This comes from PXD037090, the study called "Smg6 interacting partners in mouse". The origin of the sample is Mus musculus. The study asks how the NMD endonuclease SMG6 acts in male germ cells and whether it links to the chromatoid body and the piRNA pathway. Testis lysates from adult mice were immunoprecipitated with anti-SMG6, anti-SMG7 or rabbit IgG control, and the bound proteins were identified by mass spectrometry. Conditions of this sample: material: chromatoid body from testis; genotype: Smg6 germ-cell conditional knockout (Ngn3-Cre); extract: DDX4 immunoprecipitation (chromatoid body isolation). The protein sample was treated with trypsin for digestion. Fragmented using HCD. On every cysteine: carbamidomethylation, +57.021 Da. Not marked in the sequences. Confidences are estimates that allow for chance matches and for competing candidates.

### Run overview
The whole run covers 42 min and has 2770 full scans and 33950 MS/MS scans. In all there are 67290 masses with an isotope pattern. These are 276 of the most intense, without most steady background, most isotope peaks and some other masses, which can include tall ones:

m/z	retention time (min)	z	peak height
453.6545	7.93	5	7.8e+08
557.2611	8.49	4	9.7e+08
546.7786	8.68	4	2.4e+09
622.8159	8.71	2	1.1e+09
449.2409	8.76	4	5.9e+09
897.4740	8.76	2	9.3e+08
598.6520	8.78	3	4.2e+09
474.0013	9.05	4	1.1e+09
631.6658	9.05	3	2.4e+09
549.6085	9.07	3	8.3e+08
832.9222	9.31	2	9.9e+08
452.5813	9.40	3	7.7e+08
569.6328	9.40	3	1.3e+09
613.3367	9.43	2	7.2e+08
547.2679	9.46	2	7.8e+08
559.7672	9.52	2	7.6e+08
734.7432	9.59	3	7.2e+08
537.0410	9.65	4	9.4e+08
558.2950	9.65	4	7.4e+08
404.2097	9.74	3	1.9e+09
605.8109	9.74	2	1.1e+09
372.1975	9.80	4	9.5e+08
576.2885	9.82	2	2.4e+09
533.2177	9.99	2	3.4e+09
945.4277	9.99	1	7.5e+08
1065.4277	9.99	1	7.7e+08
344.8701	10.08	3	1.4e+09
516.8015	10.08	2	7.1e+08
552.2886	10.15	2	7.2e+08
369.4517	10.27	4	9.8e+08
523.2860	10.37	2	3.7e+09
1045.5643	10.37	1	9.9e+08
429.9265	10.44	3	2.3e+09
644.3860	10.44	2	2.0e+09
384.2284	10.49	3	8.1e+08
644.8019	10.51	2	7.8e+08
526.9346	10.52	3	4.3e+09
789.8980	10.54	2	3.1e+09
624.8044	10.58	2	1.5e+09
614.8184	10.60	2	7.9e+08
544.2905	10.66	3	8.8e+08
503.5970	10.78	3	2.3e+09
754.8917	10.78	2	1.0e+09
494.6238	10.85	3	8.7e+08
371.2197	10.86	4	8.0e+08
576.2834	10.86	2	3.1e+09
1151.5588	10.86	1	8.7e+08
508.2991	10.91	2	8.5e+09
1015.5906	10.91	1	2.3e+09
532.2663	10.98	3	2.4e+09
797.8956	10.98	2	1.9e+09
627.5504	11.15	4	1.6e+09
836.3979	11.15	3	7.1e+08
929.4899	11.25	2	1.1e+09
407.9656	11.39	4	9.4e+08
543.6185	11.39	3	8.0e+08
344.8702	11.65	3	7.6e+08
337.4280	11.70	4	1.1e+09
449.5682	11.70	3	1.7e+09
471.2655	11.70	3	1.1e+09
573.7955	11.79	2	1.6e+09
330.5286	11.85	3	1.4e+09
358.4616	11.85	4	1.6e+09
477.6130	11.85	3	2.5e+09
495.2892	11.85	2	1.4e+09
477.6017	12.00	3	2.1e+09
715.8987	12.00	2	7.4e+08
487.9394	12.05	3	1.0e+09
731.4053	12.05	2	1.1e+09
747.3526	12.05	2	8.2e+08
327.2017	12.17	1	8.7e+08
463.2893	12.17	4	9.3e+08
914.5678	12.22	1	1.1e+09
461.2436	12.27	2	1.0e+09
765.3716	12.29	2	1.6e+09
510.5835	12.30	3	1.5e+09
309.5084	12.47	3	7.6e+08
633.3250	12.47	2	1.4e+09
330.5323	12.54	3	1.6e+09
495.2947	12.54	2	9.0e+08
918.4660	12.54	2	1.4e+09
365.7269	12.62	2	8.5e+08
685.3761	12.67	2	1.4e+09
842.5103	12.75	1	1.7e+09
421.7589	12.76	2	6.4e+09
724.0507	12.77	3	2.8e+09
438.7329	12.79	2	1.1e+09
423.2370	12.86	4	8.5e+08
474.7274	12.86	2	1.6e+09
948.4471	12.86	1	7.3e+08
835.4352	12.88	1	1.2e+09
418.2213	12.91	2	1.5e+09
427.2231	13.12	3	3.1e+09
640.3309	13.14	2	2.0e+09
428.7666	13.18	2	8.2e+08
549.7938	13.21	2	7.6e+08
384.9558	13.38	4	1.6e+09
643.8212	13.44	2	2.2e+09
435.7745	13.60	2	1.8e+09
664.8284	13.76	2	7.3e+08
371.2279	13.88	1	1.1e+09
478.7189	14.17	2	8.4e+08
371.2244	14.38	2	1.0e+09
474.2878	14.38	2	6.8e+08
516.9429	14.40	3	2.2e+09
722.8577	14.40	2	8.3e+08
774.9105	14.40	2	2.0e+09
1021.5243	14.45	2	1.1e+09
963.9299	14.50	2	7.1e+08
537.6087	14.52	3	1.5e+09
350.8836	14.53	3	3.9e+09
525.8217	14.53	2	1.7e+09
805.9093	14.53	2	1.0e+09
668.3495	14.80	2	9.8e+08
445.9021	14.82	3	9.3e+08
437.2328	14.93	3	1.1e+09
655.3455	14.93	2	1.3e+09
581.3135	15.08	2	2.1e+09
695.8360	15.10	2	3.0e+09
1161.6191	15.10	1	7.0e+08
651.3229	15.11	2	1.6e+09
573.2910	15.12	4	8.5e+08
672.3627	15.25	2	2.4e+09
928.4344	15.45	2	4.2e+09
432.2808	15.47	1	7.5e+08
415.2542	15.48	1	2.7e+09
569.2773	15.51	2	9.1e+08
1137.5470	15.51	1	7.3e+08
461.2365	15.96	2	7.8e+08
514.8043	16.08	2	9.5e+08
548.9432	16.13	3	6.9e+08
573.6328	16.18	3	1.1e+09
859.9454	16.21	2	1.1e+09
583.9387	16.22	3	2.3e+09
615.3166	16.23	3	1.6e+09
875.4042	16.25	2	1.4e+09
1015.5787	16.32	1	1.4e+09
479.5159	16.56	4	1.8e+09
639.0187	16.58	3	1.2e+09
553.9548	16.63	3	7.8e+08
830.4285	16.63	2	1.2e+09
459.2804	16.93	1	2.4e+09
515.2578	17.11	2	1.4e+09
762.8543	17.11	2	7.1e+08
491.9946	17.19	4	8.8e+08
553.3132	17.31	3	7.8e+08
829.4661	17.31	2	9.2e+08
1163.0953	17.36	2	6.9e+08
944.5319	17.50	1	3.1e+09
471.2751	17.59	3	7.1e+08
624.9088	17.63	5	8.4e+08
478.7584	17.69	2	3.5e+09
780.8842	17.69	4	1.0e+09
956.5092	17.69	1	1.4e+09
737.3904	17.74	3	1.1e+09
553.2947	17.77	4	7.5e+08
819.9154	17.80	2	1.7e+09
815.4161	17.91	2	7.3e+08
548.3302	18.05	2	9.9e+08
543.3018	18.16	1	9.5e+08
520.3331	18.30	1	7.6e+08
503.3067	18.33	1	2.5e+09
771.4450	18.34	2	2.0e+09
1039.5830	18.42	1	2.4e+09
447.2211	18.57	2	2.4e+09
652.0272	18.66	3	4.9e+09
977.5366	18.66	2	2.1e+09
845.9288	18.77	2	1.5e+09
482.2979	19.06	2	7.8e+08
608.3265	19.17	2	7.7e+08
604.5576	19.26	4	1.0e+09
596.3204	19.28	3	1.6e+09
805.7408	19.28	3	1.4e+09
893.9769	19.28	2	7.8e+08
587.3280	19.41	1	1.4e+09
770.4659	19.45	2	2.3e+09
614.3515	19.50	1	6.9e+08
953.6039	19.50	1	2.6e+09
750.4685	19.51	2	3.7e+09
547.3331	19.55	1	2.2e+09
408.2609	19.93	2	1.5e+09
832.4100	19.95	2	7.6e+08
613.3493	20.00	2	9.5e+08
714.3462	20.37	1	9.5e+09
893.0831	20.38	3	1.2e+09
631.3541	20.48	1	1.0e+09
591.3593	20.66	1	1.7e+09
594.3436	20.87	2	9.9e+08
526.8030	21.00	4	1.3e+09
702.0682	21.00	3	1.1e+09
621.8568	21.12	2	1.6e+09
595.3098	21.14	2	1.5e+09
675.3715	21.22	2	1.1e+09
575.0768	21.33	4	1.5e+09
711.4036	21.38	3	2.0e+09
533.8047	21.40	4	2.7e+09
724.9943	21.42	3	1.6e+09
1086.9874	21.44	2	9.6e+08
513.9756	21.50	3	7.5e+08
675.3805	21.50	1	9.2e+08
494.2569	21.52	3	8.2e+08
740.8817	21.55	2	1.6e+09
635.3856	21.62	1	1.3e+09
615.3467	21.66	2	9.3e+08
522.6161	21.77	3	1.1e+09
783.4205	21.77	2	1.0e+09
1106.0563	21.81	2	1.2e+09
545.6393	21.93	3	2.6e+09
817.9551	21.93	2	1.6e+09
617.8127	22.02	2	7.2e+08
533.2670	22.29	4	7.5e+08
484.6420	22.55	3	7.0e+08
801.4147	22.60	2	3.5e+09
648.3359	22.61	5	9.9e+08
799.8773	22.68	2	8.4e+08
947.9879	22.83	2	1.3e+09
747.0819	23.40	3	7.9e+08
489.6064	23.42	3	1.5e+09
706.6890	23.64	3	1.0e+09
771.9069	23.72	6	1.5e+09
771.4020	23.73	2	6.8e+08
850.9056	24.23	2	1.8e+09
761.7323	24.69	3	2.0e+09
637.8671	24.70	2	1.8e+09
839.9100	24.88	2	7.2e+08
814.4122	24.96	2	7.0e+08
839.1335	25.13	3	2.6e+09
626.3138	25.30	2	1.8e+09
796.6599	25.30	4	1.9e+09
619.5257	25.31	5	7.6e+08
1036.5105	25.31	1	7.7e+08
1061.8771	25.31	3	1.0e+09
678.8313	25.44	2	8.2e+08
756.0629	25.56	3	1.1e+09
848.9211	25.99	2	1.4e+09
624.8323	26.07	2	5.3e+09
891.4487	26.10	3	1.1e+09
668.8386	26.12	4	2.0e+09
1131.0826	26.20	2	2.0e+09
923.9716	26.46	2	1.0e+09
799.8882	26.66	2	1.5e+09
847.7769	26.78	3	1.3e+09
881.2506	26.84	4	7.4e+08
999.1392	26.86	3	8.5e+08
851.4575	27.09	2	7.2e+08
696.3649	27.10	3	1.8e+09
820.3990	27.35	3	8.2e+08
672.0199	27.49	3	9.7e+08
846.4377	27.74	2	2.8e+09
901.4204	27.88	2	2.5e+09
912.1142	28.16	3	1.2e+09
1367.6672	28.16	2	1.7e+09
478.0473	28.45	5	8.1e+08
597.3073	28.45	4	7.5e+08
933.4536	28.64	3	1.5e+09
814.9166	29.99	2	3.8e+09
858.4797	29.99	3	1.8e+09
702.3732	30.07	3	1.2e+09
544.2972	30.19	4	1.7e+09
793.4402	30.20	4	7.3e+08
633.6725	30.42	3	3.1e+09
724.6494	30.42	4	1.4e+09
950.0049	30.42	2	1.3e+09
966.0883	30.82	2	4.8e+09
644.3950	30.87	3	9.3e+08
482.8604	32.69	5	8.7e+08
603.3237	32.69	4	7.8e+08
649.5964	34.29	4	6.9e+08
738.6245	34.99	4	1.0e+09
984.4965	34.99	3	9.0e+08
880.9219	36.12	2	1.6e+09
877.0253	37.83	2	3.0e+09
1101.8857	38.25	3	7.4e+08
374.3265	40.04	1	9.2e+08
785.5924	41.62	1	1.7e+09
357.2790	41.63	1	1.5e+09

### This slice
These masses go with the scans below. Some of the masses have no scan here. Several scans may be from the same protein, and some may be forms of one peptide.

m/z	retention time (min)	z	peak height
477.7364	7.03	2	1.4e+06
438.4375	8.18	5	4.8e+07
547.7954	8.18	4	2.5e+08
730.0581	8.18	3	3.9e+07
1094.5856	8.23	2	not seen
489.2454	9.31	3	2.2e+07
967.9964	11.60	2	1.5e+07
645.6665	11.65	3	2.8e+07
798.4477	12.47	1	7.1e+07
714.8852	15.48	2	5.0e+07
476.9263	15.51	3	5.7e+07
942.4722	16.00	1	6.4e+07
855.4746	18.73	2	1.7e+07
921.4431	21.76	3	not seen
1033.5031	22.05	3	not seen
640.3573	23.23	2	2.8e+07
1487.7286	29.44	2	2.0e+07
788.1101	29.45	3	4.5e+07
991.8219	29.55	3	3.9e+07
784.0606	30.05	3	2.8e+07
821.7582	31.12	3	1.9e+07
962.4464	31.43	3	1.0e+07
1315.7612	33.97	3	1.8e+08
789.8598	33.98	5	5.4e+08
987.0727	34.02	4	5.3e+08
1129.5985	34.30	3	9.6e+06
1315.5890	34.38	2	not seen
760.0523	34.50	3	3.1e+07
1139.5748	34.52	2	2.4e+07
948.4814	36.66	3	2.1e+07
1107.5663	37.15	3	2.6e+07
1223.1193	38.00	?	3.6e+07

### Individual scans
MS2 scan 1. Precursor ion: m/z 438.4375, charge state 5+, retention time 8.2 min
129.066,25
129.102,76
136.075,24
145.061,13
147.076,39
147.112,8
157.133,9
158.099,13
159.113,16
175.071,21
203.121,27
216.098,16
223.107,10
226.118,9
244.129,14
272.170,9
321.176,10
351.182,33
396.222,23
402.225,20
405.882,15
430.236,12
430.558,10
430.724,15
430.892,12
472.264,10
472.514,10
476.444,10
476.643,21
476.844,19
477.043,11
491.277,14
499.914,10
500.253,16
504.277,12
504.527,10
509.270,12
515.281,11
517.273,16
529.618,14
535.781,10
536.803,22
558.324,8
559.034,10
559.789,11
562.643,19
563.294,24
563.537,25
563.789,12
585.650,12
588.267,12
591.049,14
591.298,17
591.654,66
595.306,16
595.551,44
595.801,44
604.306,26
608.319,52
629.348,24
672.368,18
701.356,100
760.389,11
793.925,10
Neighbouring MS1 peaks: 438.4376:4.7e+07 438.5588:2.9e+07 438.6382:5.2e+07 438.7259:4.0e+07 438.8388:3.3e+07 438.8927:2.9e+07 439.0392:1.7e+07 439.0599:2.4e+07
Best match: SSGALSVDKKPTSTKPSSSAPR (confidence 99%)
Source protein: Microtubule-associated protein 4 (Map4, P27546)
Fragment matches: internal GA at 129.066, internal SG at 145.061, a2 at 147.076, b2 at 175.071, internal SGA at 216.098, internal DK at 244.129, y2 at 272.170, y7(2+) at 351.182, y12(3+) at 405.882, y4 at 430.236, y14(3+) at 491.277, y10(2+) at 509.270, internal PTSTK at 515.281, y5 at 517.273, y15(3+) at 529.618, y11(2+) at 559.789, y16(3+) at 562.643, y17(3+) at 591.654, y6 at 604.306, y12(2+) at 608.319, y18(3+) at 629.348, y13(2+) at 672.368, y7 at 701.356, y15(2+) at 793.925

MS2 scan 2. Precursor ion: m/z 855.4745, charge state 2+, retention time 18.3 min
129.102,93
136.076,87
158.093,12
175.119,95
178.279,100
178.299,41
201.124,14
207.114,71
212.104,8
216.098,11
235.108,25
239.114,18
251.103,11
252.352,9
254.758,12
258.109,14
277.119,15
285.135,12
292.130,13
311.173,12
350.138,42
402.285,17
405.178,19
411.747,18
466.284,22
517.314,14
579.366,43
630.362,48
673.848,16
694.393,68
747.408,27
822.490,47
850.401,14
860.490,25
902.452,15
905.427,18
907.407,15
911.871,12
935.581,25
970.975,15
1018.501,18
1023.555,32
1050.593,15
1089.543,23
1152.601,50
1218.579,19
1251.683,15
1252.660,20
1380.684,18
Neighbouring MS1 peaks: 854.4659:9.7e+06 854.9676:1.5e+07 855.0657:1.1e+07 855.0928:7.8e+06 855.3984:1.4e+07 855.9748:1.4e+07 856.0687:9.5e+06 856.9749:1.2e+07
Best match: no reliable match

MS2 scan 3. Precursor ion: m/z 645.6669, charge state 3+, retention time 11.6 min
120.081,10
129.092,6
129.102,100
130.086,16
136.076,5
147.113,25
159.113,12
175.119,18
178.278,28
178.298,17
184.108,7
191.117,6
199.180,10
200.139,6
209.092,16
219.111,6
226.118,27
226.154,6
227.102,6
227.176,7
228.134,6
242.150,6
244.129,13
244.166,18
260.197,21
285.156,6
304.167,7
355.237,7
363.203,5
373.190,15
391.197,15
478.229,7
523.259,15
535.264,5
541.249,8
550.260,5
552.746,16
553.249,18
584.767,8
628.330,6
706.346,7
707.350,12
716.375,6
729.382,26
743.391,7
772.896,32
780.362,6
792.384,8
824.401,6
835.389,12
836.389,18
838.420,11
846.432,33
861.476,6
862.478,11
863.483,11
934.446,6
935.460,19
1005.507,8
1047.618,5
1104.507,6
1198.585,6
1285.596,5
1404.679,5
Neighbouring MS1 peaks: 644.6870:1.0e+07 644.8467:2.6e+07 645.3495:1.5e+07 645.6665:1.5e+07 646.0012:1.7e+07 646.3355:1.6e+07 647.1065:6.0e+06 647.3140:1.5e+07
Best match: DKFSPTQDRPESSTVLK (confidence 90%)
Source protein: Serine/arginine repetitive matrix protein 2 (Srrm2, Q8BTI8)
Fragment matches: F immonium at 120.081, y1-18 at 129.102, y1-17 at 130.086, y1 at 147.113, b2-18 at 226.118, b2-17 at 227.102, b2 at 244.129, y2 at 260.197, a3 at 363.203, b3-18 at 373.190, b3 at 391.197, b4 at 478.229, y13(2+) at 729.382, y14(2+) at 772.896, y15(2+) at 846.432

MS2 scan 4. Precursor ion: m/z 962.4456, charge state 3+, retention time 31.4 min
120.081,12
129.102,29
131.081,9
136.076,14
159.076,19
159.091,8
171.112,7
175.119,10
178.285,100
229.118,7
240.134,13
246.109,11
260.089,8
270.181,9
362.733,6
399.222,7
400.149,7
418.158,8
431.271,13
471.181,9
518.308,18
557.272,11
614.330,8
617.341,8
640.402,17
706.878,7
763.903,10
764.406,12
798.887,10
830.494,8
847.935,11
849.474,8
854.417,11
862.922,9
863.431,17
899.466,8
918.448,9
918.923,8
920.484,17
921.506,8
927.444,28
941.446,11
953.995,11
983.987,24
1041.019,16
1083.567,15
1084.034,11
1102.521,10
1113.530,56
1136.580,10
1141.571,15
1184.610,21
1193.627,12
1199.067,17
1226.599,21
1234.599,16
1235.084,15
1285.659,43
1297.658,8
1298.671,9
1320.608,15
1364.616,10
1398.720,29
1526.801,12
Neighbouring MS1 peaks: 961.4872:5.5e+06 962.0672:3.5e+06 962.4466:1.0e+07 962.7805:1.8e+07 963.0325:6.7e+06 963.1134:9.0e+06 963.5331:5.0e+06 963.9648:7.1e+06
Best match: TGSGDADDSLLEQANNAIGEYFADRQK (confidence 99%)
Source protein: WD repeat-containing protein 35 (Wdr35, Q8BND3)
Fragment matches: F immonium at 120.081, y1-18 at 129.102, a2 at 131.081, Y immonium at 136.076, b2 at 159.076, internal IG at 171.112, b3 at 246.109, internal SGD at 260.089, b5-18 at 400.149, b5 at 418.158, y3 at 431.271, b6-18 at 471.181, y9(2+) at 557.272, y5 at 617.341, y6 at 764.406, y14(2+) at 798.887, y15-17(2+) at 854.417, y15(2+) at 862.922, y15(2+) isotope at 863.431, y16-18(2+) at 918.448, y16-17(2+) at 918.923, y16(2+) at 927.444, y17(2+) at 983.987, y19(2+) at 1084.034, y9 at 1113.530, y20(2+) at 1141.571, y21(2+) at 1199.067, y10 at 1226.599, y22(2+) at 1234.599, y11 at 1297.658, y11 isotope at 1298.671, y24(2+) at 1320.608

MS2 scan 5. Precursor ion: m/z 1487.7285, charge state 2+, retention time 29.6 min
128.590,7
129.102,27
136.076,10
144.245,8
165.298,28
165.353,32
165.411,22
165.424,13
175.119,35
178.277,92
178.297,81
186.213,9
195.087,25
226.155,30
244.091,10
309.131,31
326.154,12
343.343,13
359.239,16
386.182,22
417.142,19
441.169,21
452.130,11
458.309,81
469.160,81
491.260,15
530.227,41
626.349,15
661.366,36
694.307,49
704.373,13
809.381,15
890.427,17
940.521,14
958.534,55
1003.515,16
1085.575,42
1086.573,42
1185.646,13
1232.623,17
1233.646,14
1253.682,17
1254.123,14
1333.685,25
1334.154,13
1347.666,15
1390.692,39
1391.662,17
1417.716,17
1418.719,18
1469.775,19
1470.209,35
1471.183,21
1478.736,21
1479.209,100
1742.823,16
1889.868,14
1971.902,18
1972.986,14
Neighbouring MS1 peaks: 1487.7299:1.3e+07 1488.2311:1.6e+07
Best match: GHNCPKPVLNFYEAN[Deamidated]FPANVMDVIAR (confidence 80%); GHNCPKPVLN[Deamidated]FYEANFPANVMDVIAR (confidence 5%)
The fragments leave the site open.
Source protein: Probable ATP-dependent RNA helicase DDX5 (Ddx5, Q61656)
Fragment matches (first sequence): Y immonium at 136.076, y1 at 175.119, b2 at 195.087, internal PK at 226.155, b3 at 309.131, y3 at 359.239, internal CPK at 386.182, a4 at 441.169, b4-17 at 452.130, y4 at 458.309, b4 at 469.160, b6 at 694.307, y6 at 704.373, b8 at 890.427, b9 at 1003.515, y10 at 1085.575, y10 isotope at 1086.573, y12 at 1347.666, y24(2+) at 1390.692, b25-18(2+) at 1391.662, y13 at 1418.719, precursor-17(2+) at 1479.209, b16 at 1889.868, y17 at 1971.902

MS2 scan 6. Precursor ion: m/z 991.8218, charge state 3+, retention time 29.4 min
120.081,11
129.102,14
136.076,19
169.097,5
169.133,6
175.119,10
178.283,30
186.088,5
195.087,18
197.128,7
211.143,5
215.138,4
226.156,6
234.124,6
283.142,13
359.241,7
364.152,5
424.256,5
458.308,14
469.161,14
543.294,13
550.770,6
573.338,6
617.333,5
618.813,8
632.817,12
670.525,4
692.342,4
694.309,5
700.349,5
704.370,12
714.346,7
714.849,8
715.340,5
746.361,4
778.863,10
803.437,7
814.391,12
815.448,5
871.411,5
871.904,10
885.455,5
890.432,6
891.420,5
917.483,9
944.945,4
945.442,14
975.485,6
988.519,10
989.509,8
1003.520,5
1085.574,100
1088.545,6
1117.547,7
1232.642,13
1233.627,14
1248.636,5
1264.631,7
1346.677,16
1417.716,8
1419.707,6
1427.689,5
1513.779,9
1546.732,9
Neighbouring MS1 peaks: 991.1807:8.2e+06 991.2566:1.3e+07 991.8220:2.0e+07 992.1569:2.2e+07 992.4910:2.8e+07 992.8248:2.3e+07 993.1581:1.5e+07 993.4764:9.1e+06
Best match: GHNCPKPVLNFYEANFPANVMDVIAR (confidence 99%)
Source protein: Probable ATP-dependent RNA helicase DDX5 (Ddx5, Q61656)
Fragment matches: F immonium at 120.081, Y immonium at 136.076, internal PA at 169.097, internal PV-28 at 169.133, y1 at 175.119, internal AN at 186.088, b2 at 195.087, internal PV at 197.128, internal PK at 226.156, internal PAN at 283.142, y3 at 359.241, internal YEA at 364.152, internal PVLN at 424.256, y4 at 458.308, b4 at 469.161, y10(2+) at 543.294, b10-17(2+) at 550.770, y5 at 573.338, b11(2+) at 632.817, b6 at 694.309, y6 at 704.370, b12(2+) at 714.346, b12(2+) isotope at 714.849, b13(2+) at 778.863, y7 at 803.437, b14(2+) at 814.391, b15(2+) at 871.411, b8 at 890.432, y8 at 917.483, b16(2+) at 944.945, y9 at 988.519, b9 at 1003.520, y10 at 1085.574, b10 at 1117.547, y11 at 1232.642, b11 at 1264.631, y12 at 1346.677, y13 at 1417.716, b12 at 1427.689

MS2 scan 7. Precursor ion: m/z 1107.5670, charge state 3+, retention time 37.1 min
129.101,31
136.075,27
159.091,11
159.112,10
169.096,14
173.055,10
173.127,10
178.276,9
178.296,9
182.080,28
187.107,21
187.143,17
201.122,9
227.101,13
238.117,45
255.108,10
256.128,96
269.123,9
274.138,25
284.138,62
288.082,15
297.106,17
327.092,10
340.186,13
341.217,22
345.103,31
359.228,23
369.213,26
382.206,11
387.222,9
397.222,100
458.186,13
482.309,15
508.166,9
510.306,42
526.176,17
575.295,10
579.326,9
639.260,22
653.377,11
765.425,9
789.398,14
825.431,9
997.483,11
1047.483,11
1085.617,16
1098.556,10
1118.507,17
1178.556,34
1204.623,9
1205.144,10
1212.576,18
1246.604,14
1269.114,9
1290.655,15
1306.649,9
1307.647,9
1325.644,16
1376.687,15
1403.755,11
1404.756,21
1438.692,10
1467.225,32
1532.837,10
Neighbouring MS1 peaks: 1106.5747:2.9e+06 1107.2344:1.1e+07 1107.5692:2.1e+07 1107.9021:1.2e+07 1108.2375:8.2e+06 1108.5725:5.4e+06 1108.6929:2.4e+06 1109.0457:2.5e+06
Best match: VSSLPWLLPYWKDVEEAKPELSLLGDGDY via the M+1 peak (confidence 90%)
Source protein: Isoamyl acetate-hydrolyzing esterase 1 homolog (Iah1, Q9DB29)
Fragment matches: Y immonium at 136.075, W immonium at 159.091, a2 at 159.112, b2-18 at 169.096, y1 at 182.080, b2 at 187.107, b3-18 at 256.128, b3 at 274.138, internal DGD at 288.082, y2 at 297.106, internal PEL at 340.186, internal GDGD at 345.103, a4 at 359.228, b4-18 at 369.213, b4 at 387.222, internal LPW at 397.222, y5-18 at 508.166, internal LPWL at 510.306, y5 at 526.176, internal PYWK at 575.295, y6 at 639.260, b7-18 at 765.425, y11 at 1178.556, y21(2+) at 1212.576, y22(2+) at 1269.114, y12 at 1306.649, y12 isotope at 1307.647, y25(2+) at 1467.225

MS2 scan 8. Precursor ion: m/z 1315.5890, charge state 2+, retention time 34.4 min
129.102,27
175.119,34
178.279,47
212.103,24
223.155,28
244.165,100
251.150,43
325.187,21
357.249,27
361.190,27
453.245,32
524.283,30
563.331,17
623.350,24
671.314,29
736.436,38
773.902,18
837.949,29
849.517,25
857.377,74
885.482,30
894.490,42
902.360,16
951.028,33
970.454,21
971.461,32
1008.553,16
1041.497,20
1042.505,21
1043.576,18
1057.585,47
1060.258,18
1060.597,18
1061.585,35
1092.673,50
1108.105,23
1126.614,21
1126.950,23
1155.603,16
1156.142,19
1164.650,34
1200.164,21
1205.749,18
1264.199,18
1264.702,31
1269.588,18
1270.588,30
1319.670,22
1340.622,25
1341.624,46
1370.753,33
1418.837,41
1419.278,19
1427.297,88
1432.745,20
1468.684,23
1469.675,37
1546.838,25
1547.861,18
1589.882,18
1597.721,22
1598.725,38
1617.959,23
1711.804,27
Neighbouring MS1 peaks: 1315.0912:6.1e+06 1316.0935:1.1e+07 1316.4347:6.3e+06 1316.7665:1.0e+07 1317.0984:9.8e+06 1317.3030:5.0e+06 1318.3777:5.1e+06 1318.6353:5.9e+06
Best match: TGSGDADDSLLEQANNAIGEYFADR via the M+1 peak (confidence 90%)
Source protein: WD repeat-containing protein 35 (Wdr35, Q8BND3)
Fragment matches: y1 at 175.119, y5 at 671.314, y7 at 857.377, y8 at 970.454, y8 isotope at 971.461, y9 at 1041.497, y9 isotope at 1042.505, y11 at 1269.588, y11 isotope at 1270.588, y12 at 1340.622, y12 isotope at 1341.624, y13 at 1468.684, y13 isotope at 1469.675, y14 at 1597.721, y14 isotope at 1598.725

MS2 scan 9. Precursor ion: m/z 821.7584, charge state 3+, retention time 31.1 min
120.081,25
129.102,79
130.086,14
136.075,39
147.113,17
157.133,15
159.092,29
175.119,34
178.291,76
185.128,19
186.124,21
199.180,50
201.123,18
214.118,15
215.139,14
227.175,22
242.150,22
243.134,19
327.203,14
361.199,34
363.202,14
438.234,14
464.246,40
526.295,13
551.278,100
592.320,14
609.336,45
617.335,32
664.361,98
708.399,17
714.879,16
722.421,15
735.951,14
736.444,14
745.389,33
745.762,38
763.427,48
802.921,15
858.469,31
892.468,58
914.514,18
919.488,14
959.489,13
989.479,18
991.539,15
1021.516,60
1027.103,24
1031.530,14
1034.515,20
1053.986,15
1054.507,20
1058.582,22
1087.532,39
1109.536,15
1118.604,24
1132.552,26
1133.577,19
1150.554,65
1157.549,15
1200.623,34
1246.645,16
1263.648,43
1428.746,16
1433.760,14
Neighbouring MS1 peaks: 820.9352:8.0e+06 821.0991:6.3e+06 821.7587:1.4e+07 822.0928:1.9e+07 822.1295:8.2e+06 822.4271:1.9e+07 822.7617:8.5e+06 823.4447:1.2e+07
Best match: GKNSEATSALAGLLEEEVLSTTSR (confidence 99%)
Source protein: WD repeat-containing protein 35 (Wdr35, Q8BND3)
Fragment matches: y1 at 175.119, b2 at 186.124, internal LAG at 242.150, y3 at 363.202, y8-17(2+) at 438.234, y4 at 464.246, y5 at 551.278, y6 at 664.361, y7 at 763.427, y8 at 892.468, b10 at 959.489, y9 at 1021.516, b12 at 1087.532, y10-18 at 1132.552, y10 at 1150.554, b13 at 1200.623, y11 at 1263.648, y13 at 1433.760

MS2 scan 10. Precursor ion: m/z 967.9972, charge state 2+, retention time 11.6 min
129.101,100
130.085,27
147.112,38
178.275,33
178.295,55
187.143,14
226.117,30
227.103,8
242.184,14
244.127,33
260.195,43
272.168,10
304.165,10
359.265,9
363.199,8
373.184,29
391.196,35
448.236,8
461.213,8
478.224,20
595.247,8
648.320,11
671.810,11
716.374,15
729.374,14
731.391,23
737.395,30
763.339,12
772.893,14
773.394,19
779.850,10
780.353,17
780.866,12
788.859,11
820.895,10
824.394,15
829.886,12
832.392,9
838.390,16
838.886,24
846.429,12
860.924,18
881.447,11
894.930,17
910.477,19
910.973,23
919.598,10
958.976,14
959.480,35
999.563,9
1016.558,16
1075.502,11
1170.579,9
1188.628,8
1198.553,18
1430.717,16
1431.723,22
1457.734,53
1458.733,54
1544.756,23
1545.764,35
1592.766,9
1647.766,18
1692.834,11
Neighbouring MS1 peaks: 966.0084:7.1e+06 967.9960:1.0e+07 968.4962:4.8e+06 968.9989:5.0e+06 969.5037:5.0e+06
Same neutral mass as scan 3, in a different charge state and at about the same time. The peaks in common include that scan's b2, b3, b4, y1, y2, y13(2+), y14(2+) and y15(2+).
Best match: DKFSPTQDRPESSTVLK (confidence 99%)
Source protein: Serine/arginine repetitive matrix protein 2 (Srrm2, Q8BTI8)
Fragment matches: y1-18 at 129.101, y1-17 at 130.085, y1 at 147.112, b2-18 at 226.117, b2-17 at 227.103, y2-18 at 242.184, b2 at 244.127, y2 at 260.195, y3 at 359.265, a3 at 363.199, b3-18 at 373.184, b3 at 391.196, b4 at 478.224, y13(2+) at 729.374, y14(2+) at 772.893, y14(2+) isotope at 773.394, b14-18(2+) at 779.850, b14-17(2+) at 780.353, b14(2+) at 788.859, b15-17(2+) at 829.886, b15(2+) at 838.390, b15(2+) isotope at 838.886, y15(2+) at 846.429, b16(2+) at 894.930, y16(2+) at 910.477, y16(2+) isotope at 910.973, precursor-18(2+) at 958.976, precursor-17(2+) at 959.480, y9 at 1016.558, b9 at 1075.502, y13 at 1457.734, y13 isotope at 1458.733, y14 at 1544.756, y14 isotope at 1545.764

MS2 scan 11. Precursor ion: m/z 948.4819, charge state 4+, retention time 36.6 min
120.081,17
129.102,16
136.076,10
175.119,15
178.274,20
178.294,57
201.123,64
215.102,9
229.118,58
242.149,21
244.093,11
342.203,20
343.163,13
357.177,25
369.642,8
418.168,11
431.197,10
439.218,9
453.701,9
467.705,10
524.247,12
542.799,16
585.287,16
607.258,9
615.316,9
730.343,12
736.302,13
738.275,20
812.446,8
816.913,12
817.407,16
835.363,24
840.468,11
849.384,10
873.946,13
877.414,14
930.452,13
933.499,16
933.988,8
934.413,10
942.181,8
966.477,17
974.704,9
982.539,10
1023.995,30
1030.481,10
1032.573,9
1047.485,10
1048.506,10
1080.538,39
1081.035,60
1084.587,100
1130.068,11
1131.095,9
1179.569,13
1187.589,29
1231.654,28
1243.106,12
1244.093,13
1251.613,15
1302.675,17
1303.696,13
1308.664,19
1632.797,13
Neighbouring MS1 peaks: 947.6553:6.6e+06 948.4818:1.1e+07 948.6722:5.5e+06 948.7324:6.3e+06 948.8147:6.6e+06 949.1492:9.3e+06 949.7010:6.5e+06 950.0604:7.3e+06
Best match: HENDQNPVLIDTGMYVVGIQWNHIGSVLAVAGSQK via the M+1 peak (confidence 45%)
Source protein: WD repeat-containing protein 35 (Wdr35, Q8BND3), if the peptide is right
Fragment matches: y1-18 at 129.102, Y immonium at 136.076, b6(2+) at 369.642, b7(2+) at 418.168, b8(2+) at 467.705, b9(2+) at 524.247, b6 at 738.275, b8 at 934.413, y19(2+) at 982.539, b9 at 1047.485, b19(2+) at 1048.506

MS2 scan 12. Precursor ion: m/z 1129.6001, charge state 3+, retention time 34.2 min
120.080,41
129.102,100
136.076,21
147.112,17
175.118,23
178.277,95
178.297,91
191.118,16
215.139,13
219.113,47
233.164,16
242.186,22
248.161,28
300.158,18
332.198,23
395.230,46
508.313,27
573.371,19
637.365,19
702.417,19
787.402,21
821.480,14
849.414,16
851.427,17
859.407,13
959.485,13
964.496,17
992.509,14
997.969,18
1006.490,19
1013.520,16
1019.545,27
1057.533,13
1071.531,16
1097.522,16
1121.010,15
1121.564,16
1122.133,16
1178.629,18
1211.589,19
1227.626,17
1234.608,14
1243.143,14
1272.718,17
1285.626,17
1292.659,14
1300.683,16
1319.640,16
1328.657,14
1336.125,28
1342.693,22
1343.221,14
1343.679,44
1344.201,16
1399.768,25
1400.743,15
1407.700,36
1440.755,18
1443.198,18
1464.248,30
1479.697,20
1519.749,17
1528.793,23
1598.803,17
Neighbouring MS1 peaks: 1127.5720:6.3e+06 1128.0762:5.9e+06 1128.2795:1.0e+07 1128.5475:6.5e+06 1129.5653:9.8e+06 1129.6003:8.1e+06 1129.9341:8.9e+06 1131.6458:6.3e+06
Best match: AFIKLESLETLSAEQKQ[Deamidated]QYEDLALEIFTK (confidence 55%); AFIKLESLETLSAEQKQQ[Deamidated]YEDLALEIFTK (confidence 30%); AFIKLESLETLSAEQKQQYEDLALEIFTK via the M+1 peak (confidence 5%)
The 1 Da shift has two readings: isotope or deamidation.
Source protein: WD repeat-containing protein 35 (Wdr35, Q8BND3)
Fragment matches (first sequence): F immonium at 120.080, y1-18 at 129.102, Y immonium at 136.076, y1 at 147.112, a2 at 191.118, b2 at 219.113, y2 at 248.161, internal DLA at 300.158, b3 at 332.198, y3 at 395.230, y4 at 508.313, b5 at 573.371, y5 at 637.365, b6 at 702.417, y7 at 821.480, y16(2+) at 992.509, y18(2+) at 1071.531, y10 at 1178.629, y21-17(2+) at 1234.608, y21(2+) at 1243.143, y24(2+) at 1407.700, y25(2+) at 1464.248, y13 at 1598.803

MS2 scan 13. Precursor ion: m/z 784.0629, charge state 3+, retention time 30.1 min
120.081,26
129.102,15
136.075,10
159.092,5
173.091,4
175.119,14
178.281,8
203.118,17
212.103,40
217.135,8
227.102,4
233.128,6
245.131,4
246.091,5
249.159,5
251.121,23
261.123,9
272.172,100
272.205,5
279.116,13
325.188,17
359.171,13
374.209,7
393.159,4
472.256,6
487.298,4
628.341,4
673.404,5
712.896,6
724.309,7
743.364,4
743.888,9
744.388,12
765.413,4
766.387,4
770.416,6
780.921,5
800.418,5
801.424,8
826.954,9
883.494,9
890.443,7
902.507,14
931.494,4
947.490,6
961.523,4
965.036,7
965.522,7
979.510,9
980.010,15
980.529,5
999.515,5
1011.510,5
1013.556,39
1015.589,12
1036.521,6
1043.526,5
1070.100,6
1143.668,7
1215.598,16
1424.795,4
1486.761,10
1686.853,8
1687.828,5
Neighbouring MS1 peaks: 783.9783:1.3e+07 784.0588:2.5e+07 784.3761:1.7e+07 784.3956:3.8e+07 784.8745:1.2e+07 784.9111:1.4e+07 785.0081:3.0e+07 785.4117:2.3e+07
Best match: FMNPFNLPNLYQKLENDPR (confidence 99%)
Source protein: Stress-induced-phosphoprotein 1 (Stip1, Q60864)
Fragment matches: F immonium at 120.081, Y immonium at 136.075, y1 at 175.119, y4(2+) at 251.121, y2 at 272.172, b2 at 279.116, internal NLP at 325.188, internal NPF at 359.171, b3 at 393.159, internal PFNL at 472.256, y6 at 743.364, y12(2+) at 743.888, y12(2+) isotope at 744.388, y13(2+) at 800.418, y16(2+) at 979.510, y16(2+) isotope at 980.010, y8 at 999.515, y17(2+) at 1036.521, y12 at 1486.761

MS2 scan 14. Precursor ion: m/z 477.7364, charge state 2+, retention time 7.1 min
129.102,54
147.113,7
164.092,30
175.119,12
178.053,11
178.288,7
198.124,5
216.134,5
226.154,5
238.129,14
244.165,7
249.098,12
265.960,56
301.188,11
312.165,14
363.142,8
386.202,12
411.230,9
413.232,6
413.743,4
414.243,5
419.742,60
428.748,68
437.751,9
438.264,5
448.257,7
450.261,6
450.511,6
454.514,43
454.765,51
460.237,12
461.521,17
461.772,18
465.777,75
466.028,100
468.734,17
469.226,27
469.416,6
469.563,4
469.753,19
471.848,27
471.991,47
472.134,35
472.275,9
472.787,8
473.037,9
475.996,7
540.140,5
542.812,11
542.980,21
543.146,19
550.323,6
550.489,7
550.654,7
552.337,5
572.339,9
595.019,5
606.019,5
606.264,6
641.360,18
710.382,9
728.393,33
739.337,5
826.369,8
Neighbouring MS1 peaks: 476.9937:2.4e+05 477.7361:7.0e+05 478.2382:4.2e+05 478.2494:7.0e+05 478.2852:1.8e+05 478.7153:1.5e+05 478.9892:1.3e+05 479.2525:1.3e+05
Best match: KSS[Phospho]ATVGPK (confidence 85%)
Source protein: Histone H2AX (H2ax, P27661)
Fragment matches: y1-18 at 129.102, y1 at 147.113, b2-18 at 198.124, b2 at 216.134, y2-18 at 226.154, y2 at 244.165, y3 at 301.188, precursor-98(2+) at 428.748, precursor-18(2+) at 468.734, precursor-17(2+) at 469.226, y6 at 572.339, y7-98 at 641.360, b8-98 at 710.382, y8-98 at 728.393, y7 at 739.337, y8 at 826.369

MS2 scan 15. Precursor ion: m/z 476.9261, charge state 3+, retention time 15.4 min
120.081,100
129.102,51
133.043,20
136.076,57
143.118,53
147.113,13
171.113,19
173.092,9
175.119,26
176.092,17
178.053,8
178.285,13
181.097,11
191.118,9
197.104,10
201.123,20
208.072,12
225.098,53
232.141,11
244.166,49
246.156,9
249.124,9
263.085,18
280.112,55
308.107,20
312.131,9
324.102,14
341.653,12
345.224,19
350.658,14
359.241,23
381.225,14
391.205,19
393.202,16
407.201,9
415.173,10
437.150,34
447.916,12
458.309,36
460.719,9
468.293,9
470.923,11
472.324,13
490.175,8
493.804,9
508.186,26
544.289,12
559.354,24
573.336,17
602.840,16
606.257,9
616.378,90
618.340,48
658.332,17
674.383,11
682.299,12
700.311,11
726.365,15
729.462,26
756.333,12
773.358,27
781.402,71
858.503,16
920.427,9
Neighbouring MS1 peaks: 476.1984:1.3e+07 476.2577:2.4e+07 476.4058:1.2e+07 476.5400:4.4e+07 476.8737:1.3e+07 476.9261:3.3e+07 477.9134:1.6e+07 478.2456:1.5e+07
Best match: SHSMKEIGSLLAR (confidence 99%)
Source protein: WD repeat-containing protein 35 (Wdr35, Q8BND3)
Fragment matches: y1 at 175.119, a2 at 197.104, b2 at 225.098, y2 at 246.156, b3 at 312.131, b6-18(2+) at 341.653, b6(2+) at 350.658, y3 at 359.241, b7(2+) at 407.201, y12(3+) at 447.916, precursor-18(3+) at 470.923, y4 at 472.324, y9(2+) at 493.804, y5 at 559.354, y11(2+) at 602.840, y6 at 616.378, b6-18 at 682.299, b6 at 700.311, y7 at 729.462, y8 at 858.503
Probable second peptide in the scan: CFEAFDNYHPK/3 at m/z 476.54, with y1 at 147.113, y2 at 244.166, b2 at 308.107, y3 at 381.225, b3 at 437.150, b4 at 508.186, y4 at 544.289, y5 at 658.332, y6 at 773.358, y7 at 920.427

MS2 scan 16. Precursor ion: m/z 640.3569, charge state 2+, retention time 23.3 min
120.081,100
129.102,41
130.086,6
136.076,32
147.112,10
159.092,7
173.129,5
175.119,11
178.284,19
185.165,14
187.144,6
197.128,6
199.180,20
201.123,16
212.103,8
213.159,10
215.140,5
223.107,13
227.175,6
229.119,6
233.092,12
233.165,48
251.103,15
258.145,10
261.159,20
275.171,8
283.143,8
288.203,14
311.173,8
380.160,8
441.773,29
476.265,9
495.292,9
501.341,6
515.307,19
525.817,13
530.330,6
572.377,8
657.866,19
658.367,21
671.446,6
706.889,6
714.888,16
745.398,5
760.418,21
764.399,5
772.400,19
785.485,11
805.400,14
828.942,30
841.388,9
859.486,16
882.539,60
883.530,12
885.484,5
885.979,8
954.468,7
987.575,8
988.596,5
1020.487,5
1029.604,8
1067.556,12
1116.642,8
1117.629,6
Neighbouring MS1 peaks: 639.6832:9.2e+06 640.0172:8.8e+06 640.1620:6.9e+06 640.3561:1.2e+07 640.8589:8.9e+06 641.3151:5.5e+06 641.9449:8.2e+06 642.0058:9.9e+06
Best match: YSFPNVALIQK (confidence 99%)
Source protein: WD repeat-containing protein 35 (Wdr35, Q8BND3)
Fragment matches: F immonium at 120.081, y1-18 at 129.102, y1-17 at 130.086, Y immonium at 136.076, y1 at 147.112, a2 at 223.107, b2-18 at 233.092, b2 at 251.103, y2-17 at 258.145, y2 at 275.171, internal PNV at 311.173, b3-18 at 380.160, y8(2+) at 441.773, internal PNVAL at 495.292, y4 at 501.341, y9(2+) at 515.307, y5 at 572.377, y6 at 671.446, y7 at 785.485, y8 at 882.539, y9 at 1029.604, y10 at 1116.642

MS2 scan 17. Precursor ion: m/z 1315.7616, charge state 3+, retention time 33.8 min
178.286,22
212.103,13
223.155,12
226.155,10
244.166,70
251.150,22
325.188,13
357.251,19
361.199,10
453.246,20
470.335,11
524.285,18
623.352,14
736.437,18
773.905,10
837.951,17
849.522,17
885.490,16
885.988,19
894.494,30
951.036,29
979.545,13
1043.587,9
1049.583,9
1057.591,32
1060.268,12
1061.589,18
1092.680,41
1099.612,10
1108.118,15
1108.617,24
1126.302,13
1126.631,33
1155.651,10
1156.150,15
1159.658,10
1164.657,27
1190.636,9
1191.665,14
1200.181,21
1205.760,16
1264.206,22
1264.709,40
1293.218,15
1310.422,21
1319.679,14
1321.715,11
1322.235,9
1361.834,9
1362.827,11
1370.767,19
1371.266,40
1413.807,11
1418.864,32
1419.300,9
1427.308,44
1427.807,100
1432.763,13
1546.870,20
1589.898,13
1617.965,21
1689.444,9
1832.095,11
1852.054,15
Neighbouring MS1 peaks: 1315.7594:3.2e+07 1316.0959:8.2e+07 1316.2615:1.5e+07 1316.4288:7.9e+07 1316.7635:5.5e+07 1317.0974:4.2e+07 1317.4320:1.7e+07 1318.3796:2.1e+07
Best match: HLQLAIRNDEELNKLLGGVTIAQGGVLPNIQAVLLPK (confidence 99%)
Source protein: Histone H2AX (H2ax, P27661)
Fragment matches: internal PN at 212.103, a2 at 223.155, y2-18 at 226.155, y2 at 244.166, b2 at 251.150, internal LPN at 325.188, y3 at 357.251, b3-18 at 361.199, internal PNIQ at 453.246, y4 at 470.335, internal PNIQA at 524.285, internal PNIQAV at 623.352, b13(2+) at 773.905, b14(2+) at 837.951, b15-18(2+) at 885.490, b15-17(2+) at 885.988, b15(2+) at 894.494, b16(2+) at 951.036, b17(2+) at 979.545, b9-18 at 1043.587, b19(2+) at 1057.591, b9 at 1061.589, y10 at 1092.680, b20-17(2+) at 1099.612, b20(2+) at 1108.118, b20(2+) isotope at 1108.617, b21-18(2+) at 1155.651, b21-17(2+) at 1156.150, b21(2+) at 1164.657, b10 at 1190.636, b22-17(2+) at 1191.665, b22(2+) at 1200.181, y11 at 1205.760, b23(2+) at 1264.206, b23(2+) isotope at 1264.709, b11 at 1319.679, b26(2+) at 1370.767, b26(2+) isotope at 1371.266, y14 at 1418.864, b27(2+) at 1427.308, b27(2+) isotope at 1427.807, b12 at 1432.763, y16 at 1617.965, y18 at 1832.095

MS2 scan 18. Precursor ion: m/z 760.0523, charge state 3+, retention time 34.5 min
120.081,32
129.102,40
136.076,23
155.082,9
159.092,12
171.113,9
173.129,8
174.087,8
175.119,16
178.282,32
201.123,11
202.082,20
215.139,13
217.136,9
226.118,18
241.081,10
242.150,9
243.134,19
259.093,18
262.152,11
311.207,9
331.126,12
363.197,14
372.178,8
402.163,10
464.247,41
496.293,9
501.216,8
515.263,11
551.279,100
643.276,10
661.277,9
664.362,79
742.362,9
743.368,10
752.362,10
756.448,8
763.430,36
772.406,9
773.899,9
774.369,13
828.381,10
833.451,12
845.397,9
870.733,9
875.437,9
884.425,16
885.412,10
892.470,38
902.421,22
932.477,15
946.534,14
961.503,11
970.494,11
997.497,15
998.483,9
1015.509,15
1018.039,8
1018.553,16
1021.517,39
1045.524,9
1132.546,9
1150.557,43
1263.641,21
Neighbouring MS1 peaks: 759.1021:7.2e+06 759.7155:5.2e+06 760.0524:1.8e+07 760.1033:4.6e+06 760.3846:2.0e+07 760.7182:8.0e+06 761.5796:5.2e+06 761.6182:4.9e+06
Compared with scan 9, the neutral mass is about 185.12 Da lighter. Shared peaks include scan 9's y4, y5, y6, y7, y8, y9, y10 and y11. Shifted by that mass: scan 9's b10 to 774.369 (b8 here), b12 to 902.421 (b10 here), b13 to 1015.509 (b11 here).
Best match: NSEATSALAGLLEEEVLSTTSR (confidence 99%)
Source protein: WD repeat-containing protein 35 (Wdr35, Q8BND3)
Fragment matches: internal GL at 171.113, internal LS-28 at 173.129, a2 at 174.087, y1 at 175.119, internal LS at 201.123, b2 at 202.082, internal LE-28 at 215.139, internal EE-18 at 241.081, internal LAG at 242.150, internal LE at 243.134, internal EE at 259.093, y2 at 262.152, b3 at 331.126, y3 at 363.197, internal LEE at 372.178, b4 at 402.163, y4 at 464.247, internal LEEE at 501.216, y5 at 551.279, b7 at 661.277, y6 at 664.362, y7 at 763.430, b8 at 774.369, b9-17 at 828.381, b9 at 845.397, y8 at 892.470, b10 at 902.421, b11-18 at 997.497, b11-17 at 998.483, b11 at 1015.509, y9 at 1021.517, y10-18 at 1132.546, y10 at 1150.557, y11 at 1263.641

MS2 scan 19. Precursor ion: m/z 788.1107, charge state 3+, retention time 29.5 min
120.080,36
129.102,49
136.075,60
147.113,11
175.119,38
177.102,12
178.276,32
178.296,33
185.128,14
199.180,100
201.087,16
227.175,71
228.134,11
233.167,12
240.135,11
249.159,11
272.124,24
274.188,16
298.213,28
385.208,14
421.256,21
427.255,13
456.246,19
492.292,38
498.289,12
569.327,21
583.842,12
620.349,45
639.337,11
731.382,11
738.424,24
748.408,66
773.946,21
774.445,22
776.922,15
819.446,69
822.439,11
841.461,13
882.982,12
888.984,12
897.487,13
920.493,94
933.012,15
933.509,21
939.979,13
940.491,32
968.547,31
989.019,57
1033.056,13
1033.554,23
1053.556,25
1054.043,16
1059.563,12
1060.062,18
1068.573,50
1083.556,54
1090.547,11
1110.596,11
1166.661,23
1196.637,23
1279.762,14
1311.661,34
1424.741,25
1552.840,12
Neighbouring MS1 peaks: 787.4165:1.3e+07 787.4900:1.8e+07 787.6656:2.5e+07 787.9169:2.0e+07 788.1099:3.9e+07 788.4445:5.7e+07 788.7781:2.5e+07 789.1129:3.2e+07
Best match: LLAEAALQKLDLYTAQQAFVR (confidence 99%)
Source protein: WD repeat-containing protein 35 (Wdr35, Q8BND3)
Fragment matches: F immonium at 120.080, Y immonium at 136.075, y1 at 175.119, internal LA at 185.128, a2 at 199.180, internal AE at 201.087, b2 at 227.175, internal AEA at 272.124, y2 at 274.188, b3 at 298.213, internal LAEA at 385.208, y3 at 421.256, b4 at 427.255, y4 at 492.292, b5 at 498.289, b6 at 569.327, b11(2+) at 583.842, y5 at 620.349, y6-17 at 731.382, y6 at 748.408, y13(2+) at 776.922, y7 at 819.446, y15-17(2+) at 888.984, y15(2+) at 897.487, y8 at 920.493, y16(2+) at 933.012, y16(2+) isotope at 933.509, y17(2+) at 968.547, y18(2+) at 1033.056, y18(2+) isotope at 1033.554, y19-18(2+) at 1059.563, y19-17(2+) at 1060.062, y19(2+) at 1068.573, y9 at 1083.556, b11 at 1166.661, y10 at 1196.637, b12 at 1279.762, y11 at 1311.661, y12 at 1424.741, y13 at 1552.840

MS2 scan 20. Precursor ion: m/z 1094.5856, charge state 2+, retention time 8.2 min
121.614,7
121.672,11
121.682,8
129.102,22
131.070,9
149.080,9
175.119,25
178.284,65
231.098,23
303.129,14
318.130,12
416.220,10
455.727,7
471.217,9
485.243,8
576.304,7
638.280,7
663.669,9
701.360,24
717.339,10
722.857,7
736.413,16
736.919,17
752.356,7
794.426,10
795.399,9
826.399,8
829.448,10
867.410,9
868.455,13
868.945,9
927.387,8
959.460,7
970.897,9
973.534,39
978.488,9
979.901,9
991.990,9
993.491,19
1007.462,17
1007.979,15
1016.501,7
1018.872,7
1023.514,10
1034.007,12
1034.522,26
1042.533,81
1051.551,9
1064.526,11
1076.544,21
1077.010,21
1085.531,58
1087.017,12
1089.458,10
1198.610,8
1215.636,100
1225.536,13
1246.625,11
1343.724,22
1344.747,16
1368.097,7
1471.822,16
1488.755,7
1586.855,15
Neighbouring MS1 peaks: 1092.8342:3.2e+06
Best match: SSGALSVDKKPTSTKPSSSAPR (confidence 90%)
Source protein: Microtubule-associated protein 4 (Map4, P27546)
Fragment matches: y1 at 175.119, b4 at 303.129, b5 at 416.220, b6-18 at 485.243, y7 at 701.360, b8 at 717.339, y14(2+) at 736.413, y14(2+) isotope at 736.919, y8 at 829.448, b10 at 973.534, y12-17 at 1198.610, y12 at 1215.636, y13 at 1343.724, y14 at 1471.822, y15 at 1586.855

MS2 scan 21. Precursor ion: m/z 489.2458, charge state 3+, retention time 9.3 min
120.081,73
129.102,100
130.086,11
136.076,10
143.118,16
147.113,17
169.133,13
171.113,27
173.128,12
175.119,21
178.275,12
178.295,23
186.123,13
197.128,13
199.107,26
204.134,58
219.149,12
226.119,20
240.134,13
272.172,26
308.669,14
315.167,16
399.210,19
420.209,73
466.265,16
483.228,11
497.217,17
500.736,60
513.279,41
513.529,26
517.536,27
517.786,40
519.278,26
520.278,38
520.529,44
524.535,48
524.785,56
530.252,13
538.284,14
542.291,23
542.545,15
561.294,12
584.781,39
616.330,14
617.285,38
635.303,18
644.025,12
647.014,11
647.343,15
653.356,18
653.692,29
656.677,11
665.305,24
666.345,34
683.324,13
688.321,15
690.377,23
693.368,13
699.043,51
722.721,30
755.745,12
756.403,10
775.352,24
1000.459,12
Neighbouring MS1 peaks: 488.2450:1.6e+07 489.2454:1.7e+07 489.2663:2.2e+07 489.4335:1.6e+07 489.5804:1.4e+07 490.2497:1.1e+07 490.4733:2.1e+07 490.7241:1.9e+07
Best match: VPTPAPQSASMSHR (confidence 99%)
Source protein: Stabilizer of axonemal microtubules 4 (Saxo4, A0A0R4J0F3)
Fragment matches: a2 at 169.133, y1 at 175.119, b2 at 197.128, y3 at 399.210, b5 at 466.265, y9(2+) at 500.736, y4 at 530.252, y11(2+) at 584.781, y5 at 617.285, y12(2+) at 635.303, y6 at 688.321, y7 at 775.352, y9 at 1000.459

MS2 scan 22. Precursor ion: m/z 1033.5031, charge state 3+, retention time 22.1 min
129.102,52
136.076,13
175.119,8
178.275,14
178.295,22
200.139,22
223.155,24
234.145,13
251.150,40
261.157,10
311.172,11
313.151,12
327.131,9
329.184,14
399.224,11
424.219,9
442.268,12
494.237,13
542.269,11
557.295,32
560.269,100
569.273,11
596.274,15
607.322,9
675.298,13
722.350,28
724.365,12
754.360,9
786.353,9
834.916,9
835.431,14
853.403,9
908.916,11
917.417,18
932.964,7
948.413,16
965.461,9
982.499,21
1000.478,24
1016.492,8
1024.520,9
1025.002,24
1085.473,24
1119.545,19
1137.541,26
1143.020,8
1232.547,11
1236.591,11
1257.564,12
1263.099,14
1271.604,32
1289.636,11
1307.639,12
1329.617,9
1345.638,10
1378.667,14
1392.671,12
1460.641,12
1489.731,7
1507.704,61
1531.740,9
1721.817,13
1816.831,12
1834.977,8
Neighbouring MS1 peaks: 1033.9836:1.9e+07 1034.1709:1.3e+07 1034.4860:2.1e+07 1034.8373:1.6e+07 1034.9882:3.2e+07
Best match: AKELDPTNMTYITNQAAVHFEKGDYNK (confidence 99%)
Source protein: Stress-induced-phosphoprotein 1 (Stip1, Q60864)
Fragment matches: y1-18 at 129.102, Y immonium at 136.076, b2 at 200.139, y2 at 261.157, b3-18 at 311.172, internal PTN at 313.151, b3 at 329.184, y3 at 424.219, b4 at 442.268, b10-18(2+) at 542.269, b5 at 557.295, y9-18(2+) at 560.269, y9(2+) at 569.273, y5 at 596.274, y6 at 724.365, y7 at 853.403, b9 at 1000.478, y9 at 1137.541, y10 at 1236.591, y22-17(2+) at 1263.099, y22(2+) at 1271.604, y11-18 at 1289.636, y11 at 1307.639, b24-17(2+) at 1329.617, y12 at 1378.667, y13-17 at 1489.731, y15 at 1721.817
Probable second peptide in the scan: HLNEIDLFHCIDPNDSK/2 at m/z 1033.99, with y2 at 234.145, b2 at 251.150, b4 at 494.237, b5 at 607.322, y6 at 675.298, b6 at 722.350, b7 at 835.431, y8 at 948.413, b8 at 982.499, y9 at 1085.473, b11 at 1392.671, y12 at 1460.641, b12 at 1507.704

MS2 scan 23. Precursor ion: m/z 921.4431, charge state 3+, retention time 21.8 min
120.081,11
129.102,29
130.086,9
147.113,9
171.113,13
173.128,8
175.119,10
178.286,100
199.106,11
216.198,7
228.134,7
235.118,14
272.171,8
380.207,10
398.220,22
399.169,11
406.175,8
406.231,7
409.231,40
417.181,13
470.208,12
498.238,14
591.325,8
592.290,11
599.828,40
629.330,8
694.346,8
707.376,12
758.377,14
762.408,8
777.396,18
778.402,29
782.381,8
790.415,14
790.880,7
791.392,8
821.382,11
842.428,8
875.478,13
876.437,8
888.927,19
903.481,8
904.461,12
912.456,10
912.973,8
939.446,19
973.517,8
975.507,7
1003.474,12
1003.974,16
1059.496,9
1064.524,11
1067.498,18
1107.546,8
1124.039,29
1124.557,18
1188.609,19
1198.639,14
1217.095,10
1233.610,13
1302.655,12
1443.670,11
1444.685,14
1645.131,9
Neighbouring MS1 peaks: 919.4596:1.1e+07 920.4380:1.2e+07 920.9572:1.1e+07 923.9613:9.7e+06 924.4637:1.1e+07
Best match: TPMSVLQQTGGSMMDGPGPRIPDHPR (confidence 99%)
Source protein: Serine/arginine repetitive matrix protein 2 (Srrm2, Q8BTI8)
Fragment matches: a2 at 171.113, y1 at 175.119, b2 at 199.106, y2 at 272.171, b4-18 at 399.169, y3 at 409.231, b4 at 417.181, b5-18 at 498.238, y11(2+) at 599.828, b6 at 629.330, y17(2+) at 888.927, y18(2+) at 939.446, y19(2+) at 1003.474, y19(2+) isotope at 1003.974, y20(2+) at 1067.498, y21(2+) at 1124.039, y11 at 1198.639, y23(2+) at 1217.095, y13 at 1444.685

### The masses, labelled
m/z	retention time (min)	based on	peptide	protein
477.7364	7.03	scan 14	KSS[Phospho]ATVGPK	H2ax
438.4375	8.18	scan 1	SSGALSVDKKPTSTKPSSSAPR	Map4
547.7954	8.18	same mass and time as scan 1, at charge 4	SSGALSVDKKPTSTKPSSSAPR	Map4
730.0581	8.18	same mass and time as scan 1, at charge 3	SSGALSVDKKPTSTKPSSSAPR	Map4
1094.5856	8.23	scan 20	SSGALSVDKKPTSTKPSSSAPR	Map4
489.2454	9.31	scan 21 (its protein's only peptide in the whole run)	VPTPAPQSASMSHR	Saxo4 (rests on one peptide)
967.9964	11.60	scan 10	DKFSPTQDRPESSTVLK	Srrm2
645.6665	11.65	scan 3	DKFSPTQDRPESSTVLK	Srrm2
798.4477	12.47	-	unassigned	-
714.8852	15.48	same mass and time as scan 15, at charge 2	SHSMKEIGSLLAR	Wdr35
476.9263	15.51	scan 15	SHSMKEIGSLLAR	Wdr35
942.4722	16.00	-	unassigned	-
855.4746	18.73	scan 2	unassigned	-
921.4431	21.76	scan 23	TPMSVLQQTGGSMMDGPGPRIPDHPR	Srrm2
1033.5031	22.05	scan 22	AKELDPTNMTYITNQAAVHFEKGDYNK	Stip1
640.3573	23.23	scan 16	YSFPNVALIQK	Wdr35
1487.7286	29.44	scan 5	GHNCPKPVLNFYEAN[Deamidated]FPANVMDVIAR (site uncertain)	Ddx5
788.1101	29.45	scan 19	LLAEAALQKLDLYTAQQAFVR	Wdr35
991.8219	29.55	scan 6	GHNCPKPVLNFYEANFPANVMDVIAR	Ddx5
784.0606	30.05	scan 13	FMNPFNLPNLYQKLENDPR	Stip1
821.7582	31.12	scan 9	GKNSEATSALAGLLEEEVLSTTSR	Wdr35
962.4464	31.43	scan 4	TGSGDADDSLLEQANNAIGEYFADRQK	Wdr35
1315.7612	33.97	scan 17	HLQLAIRNDEELNKLLGGVTIAQGGVLPNIQAVLLPK	H2ax
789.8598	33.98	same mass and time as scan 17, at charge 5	HLQLAIRNDEELNKLLGGVTIAQGGVLPNIQAVLLPK	H2ax
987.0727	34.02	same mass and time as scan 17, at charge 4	HLQLAIRNDEELNKLLGGVTIAQGGVLPNIQAVLLPK	H2ax
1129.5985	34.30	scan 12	AFIKLESLETLSAEQKQ[Deamidated]QYEDLALEIFTK (uncertain)	Wdr35
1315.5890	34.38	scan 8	TGSGDADDSLLEQANNAIGEYFADR via the M+1 peak	Wdr35
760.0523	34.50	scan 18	NSEATSALAGLLEEEVLSTTSR	Wdr35
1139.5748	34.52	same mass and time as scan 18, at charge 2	NSEATSALAGLLEEEVLSTTSR	Wdr35
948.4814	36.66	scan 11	HENDQNPVLIDTGMYVVGIQWNHIGSVLAVAGSQK via the M+1 peak (only a guess)	Wdr35, if the peptide is right
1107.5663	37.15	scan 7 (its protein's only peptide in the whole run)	VSSLPWLLPYWKDVEEAKPELSLLGDGDY via the M+1 peak	Iah1 (rests on one peptide)
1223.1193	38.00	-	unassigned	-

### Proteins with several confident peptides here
- Scans 3, 10 and 23: 2 peptides of Serine/arginine repetitive matrix protein 2 (Srrm2, Q8BTI8). These scans cover residues 1148-1164 and 2096-2121 of its 2703 residues.
- Scans 4, 8, 9, 12, 15, 16, 18 and 19: 8 peptides of WD repeat-containing protein 35 (Wdr35, Q8BND3). These scans cover residues 529-539, 701-721, 789-815, 907-919, 995-1018 and 1087-1115 of its 1181 residues. Scan 11 may belong here too.
- Scans 13 and 22: 2 peptides of Stress-induced-phosphoprotein 1 (Stip1, Q60864). These scans cover residues 124-142 and 251-277 of its 543 residues.
- Scans 14 and 17: 2 peptides of Histone H2AX (H2ax, P27661). These scans cover residues 83-128 of its 143 residues.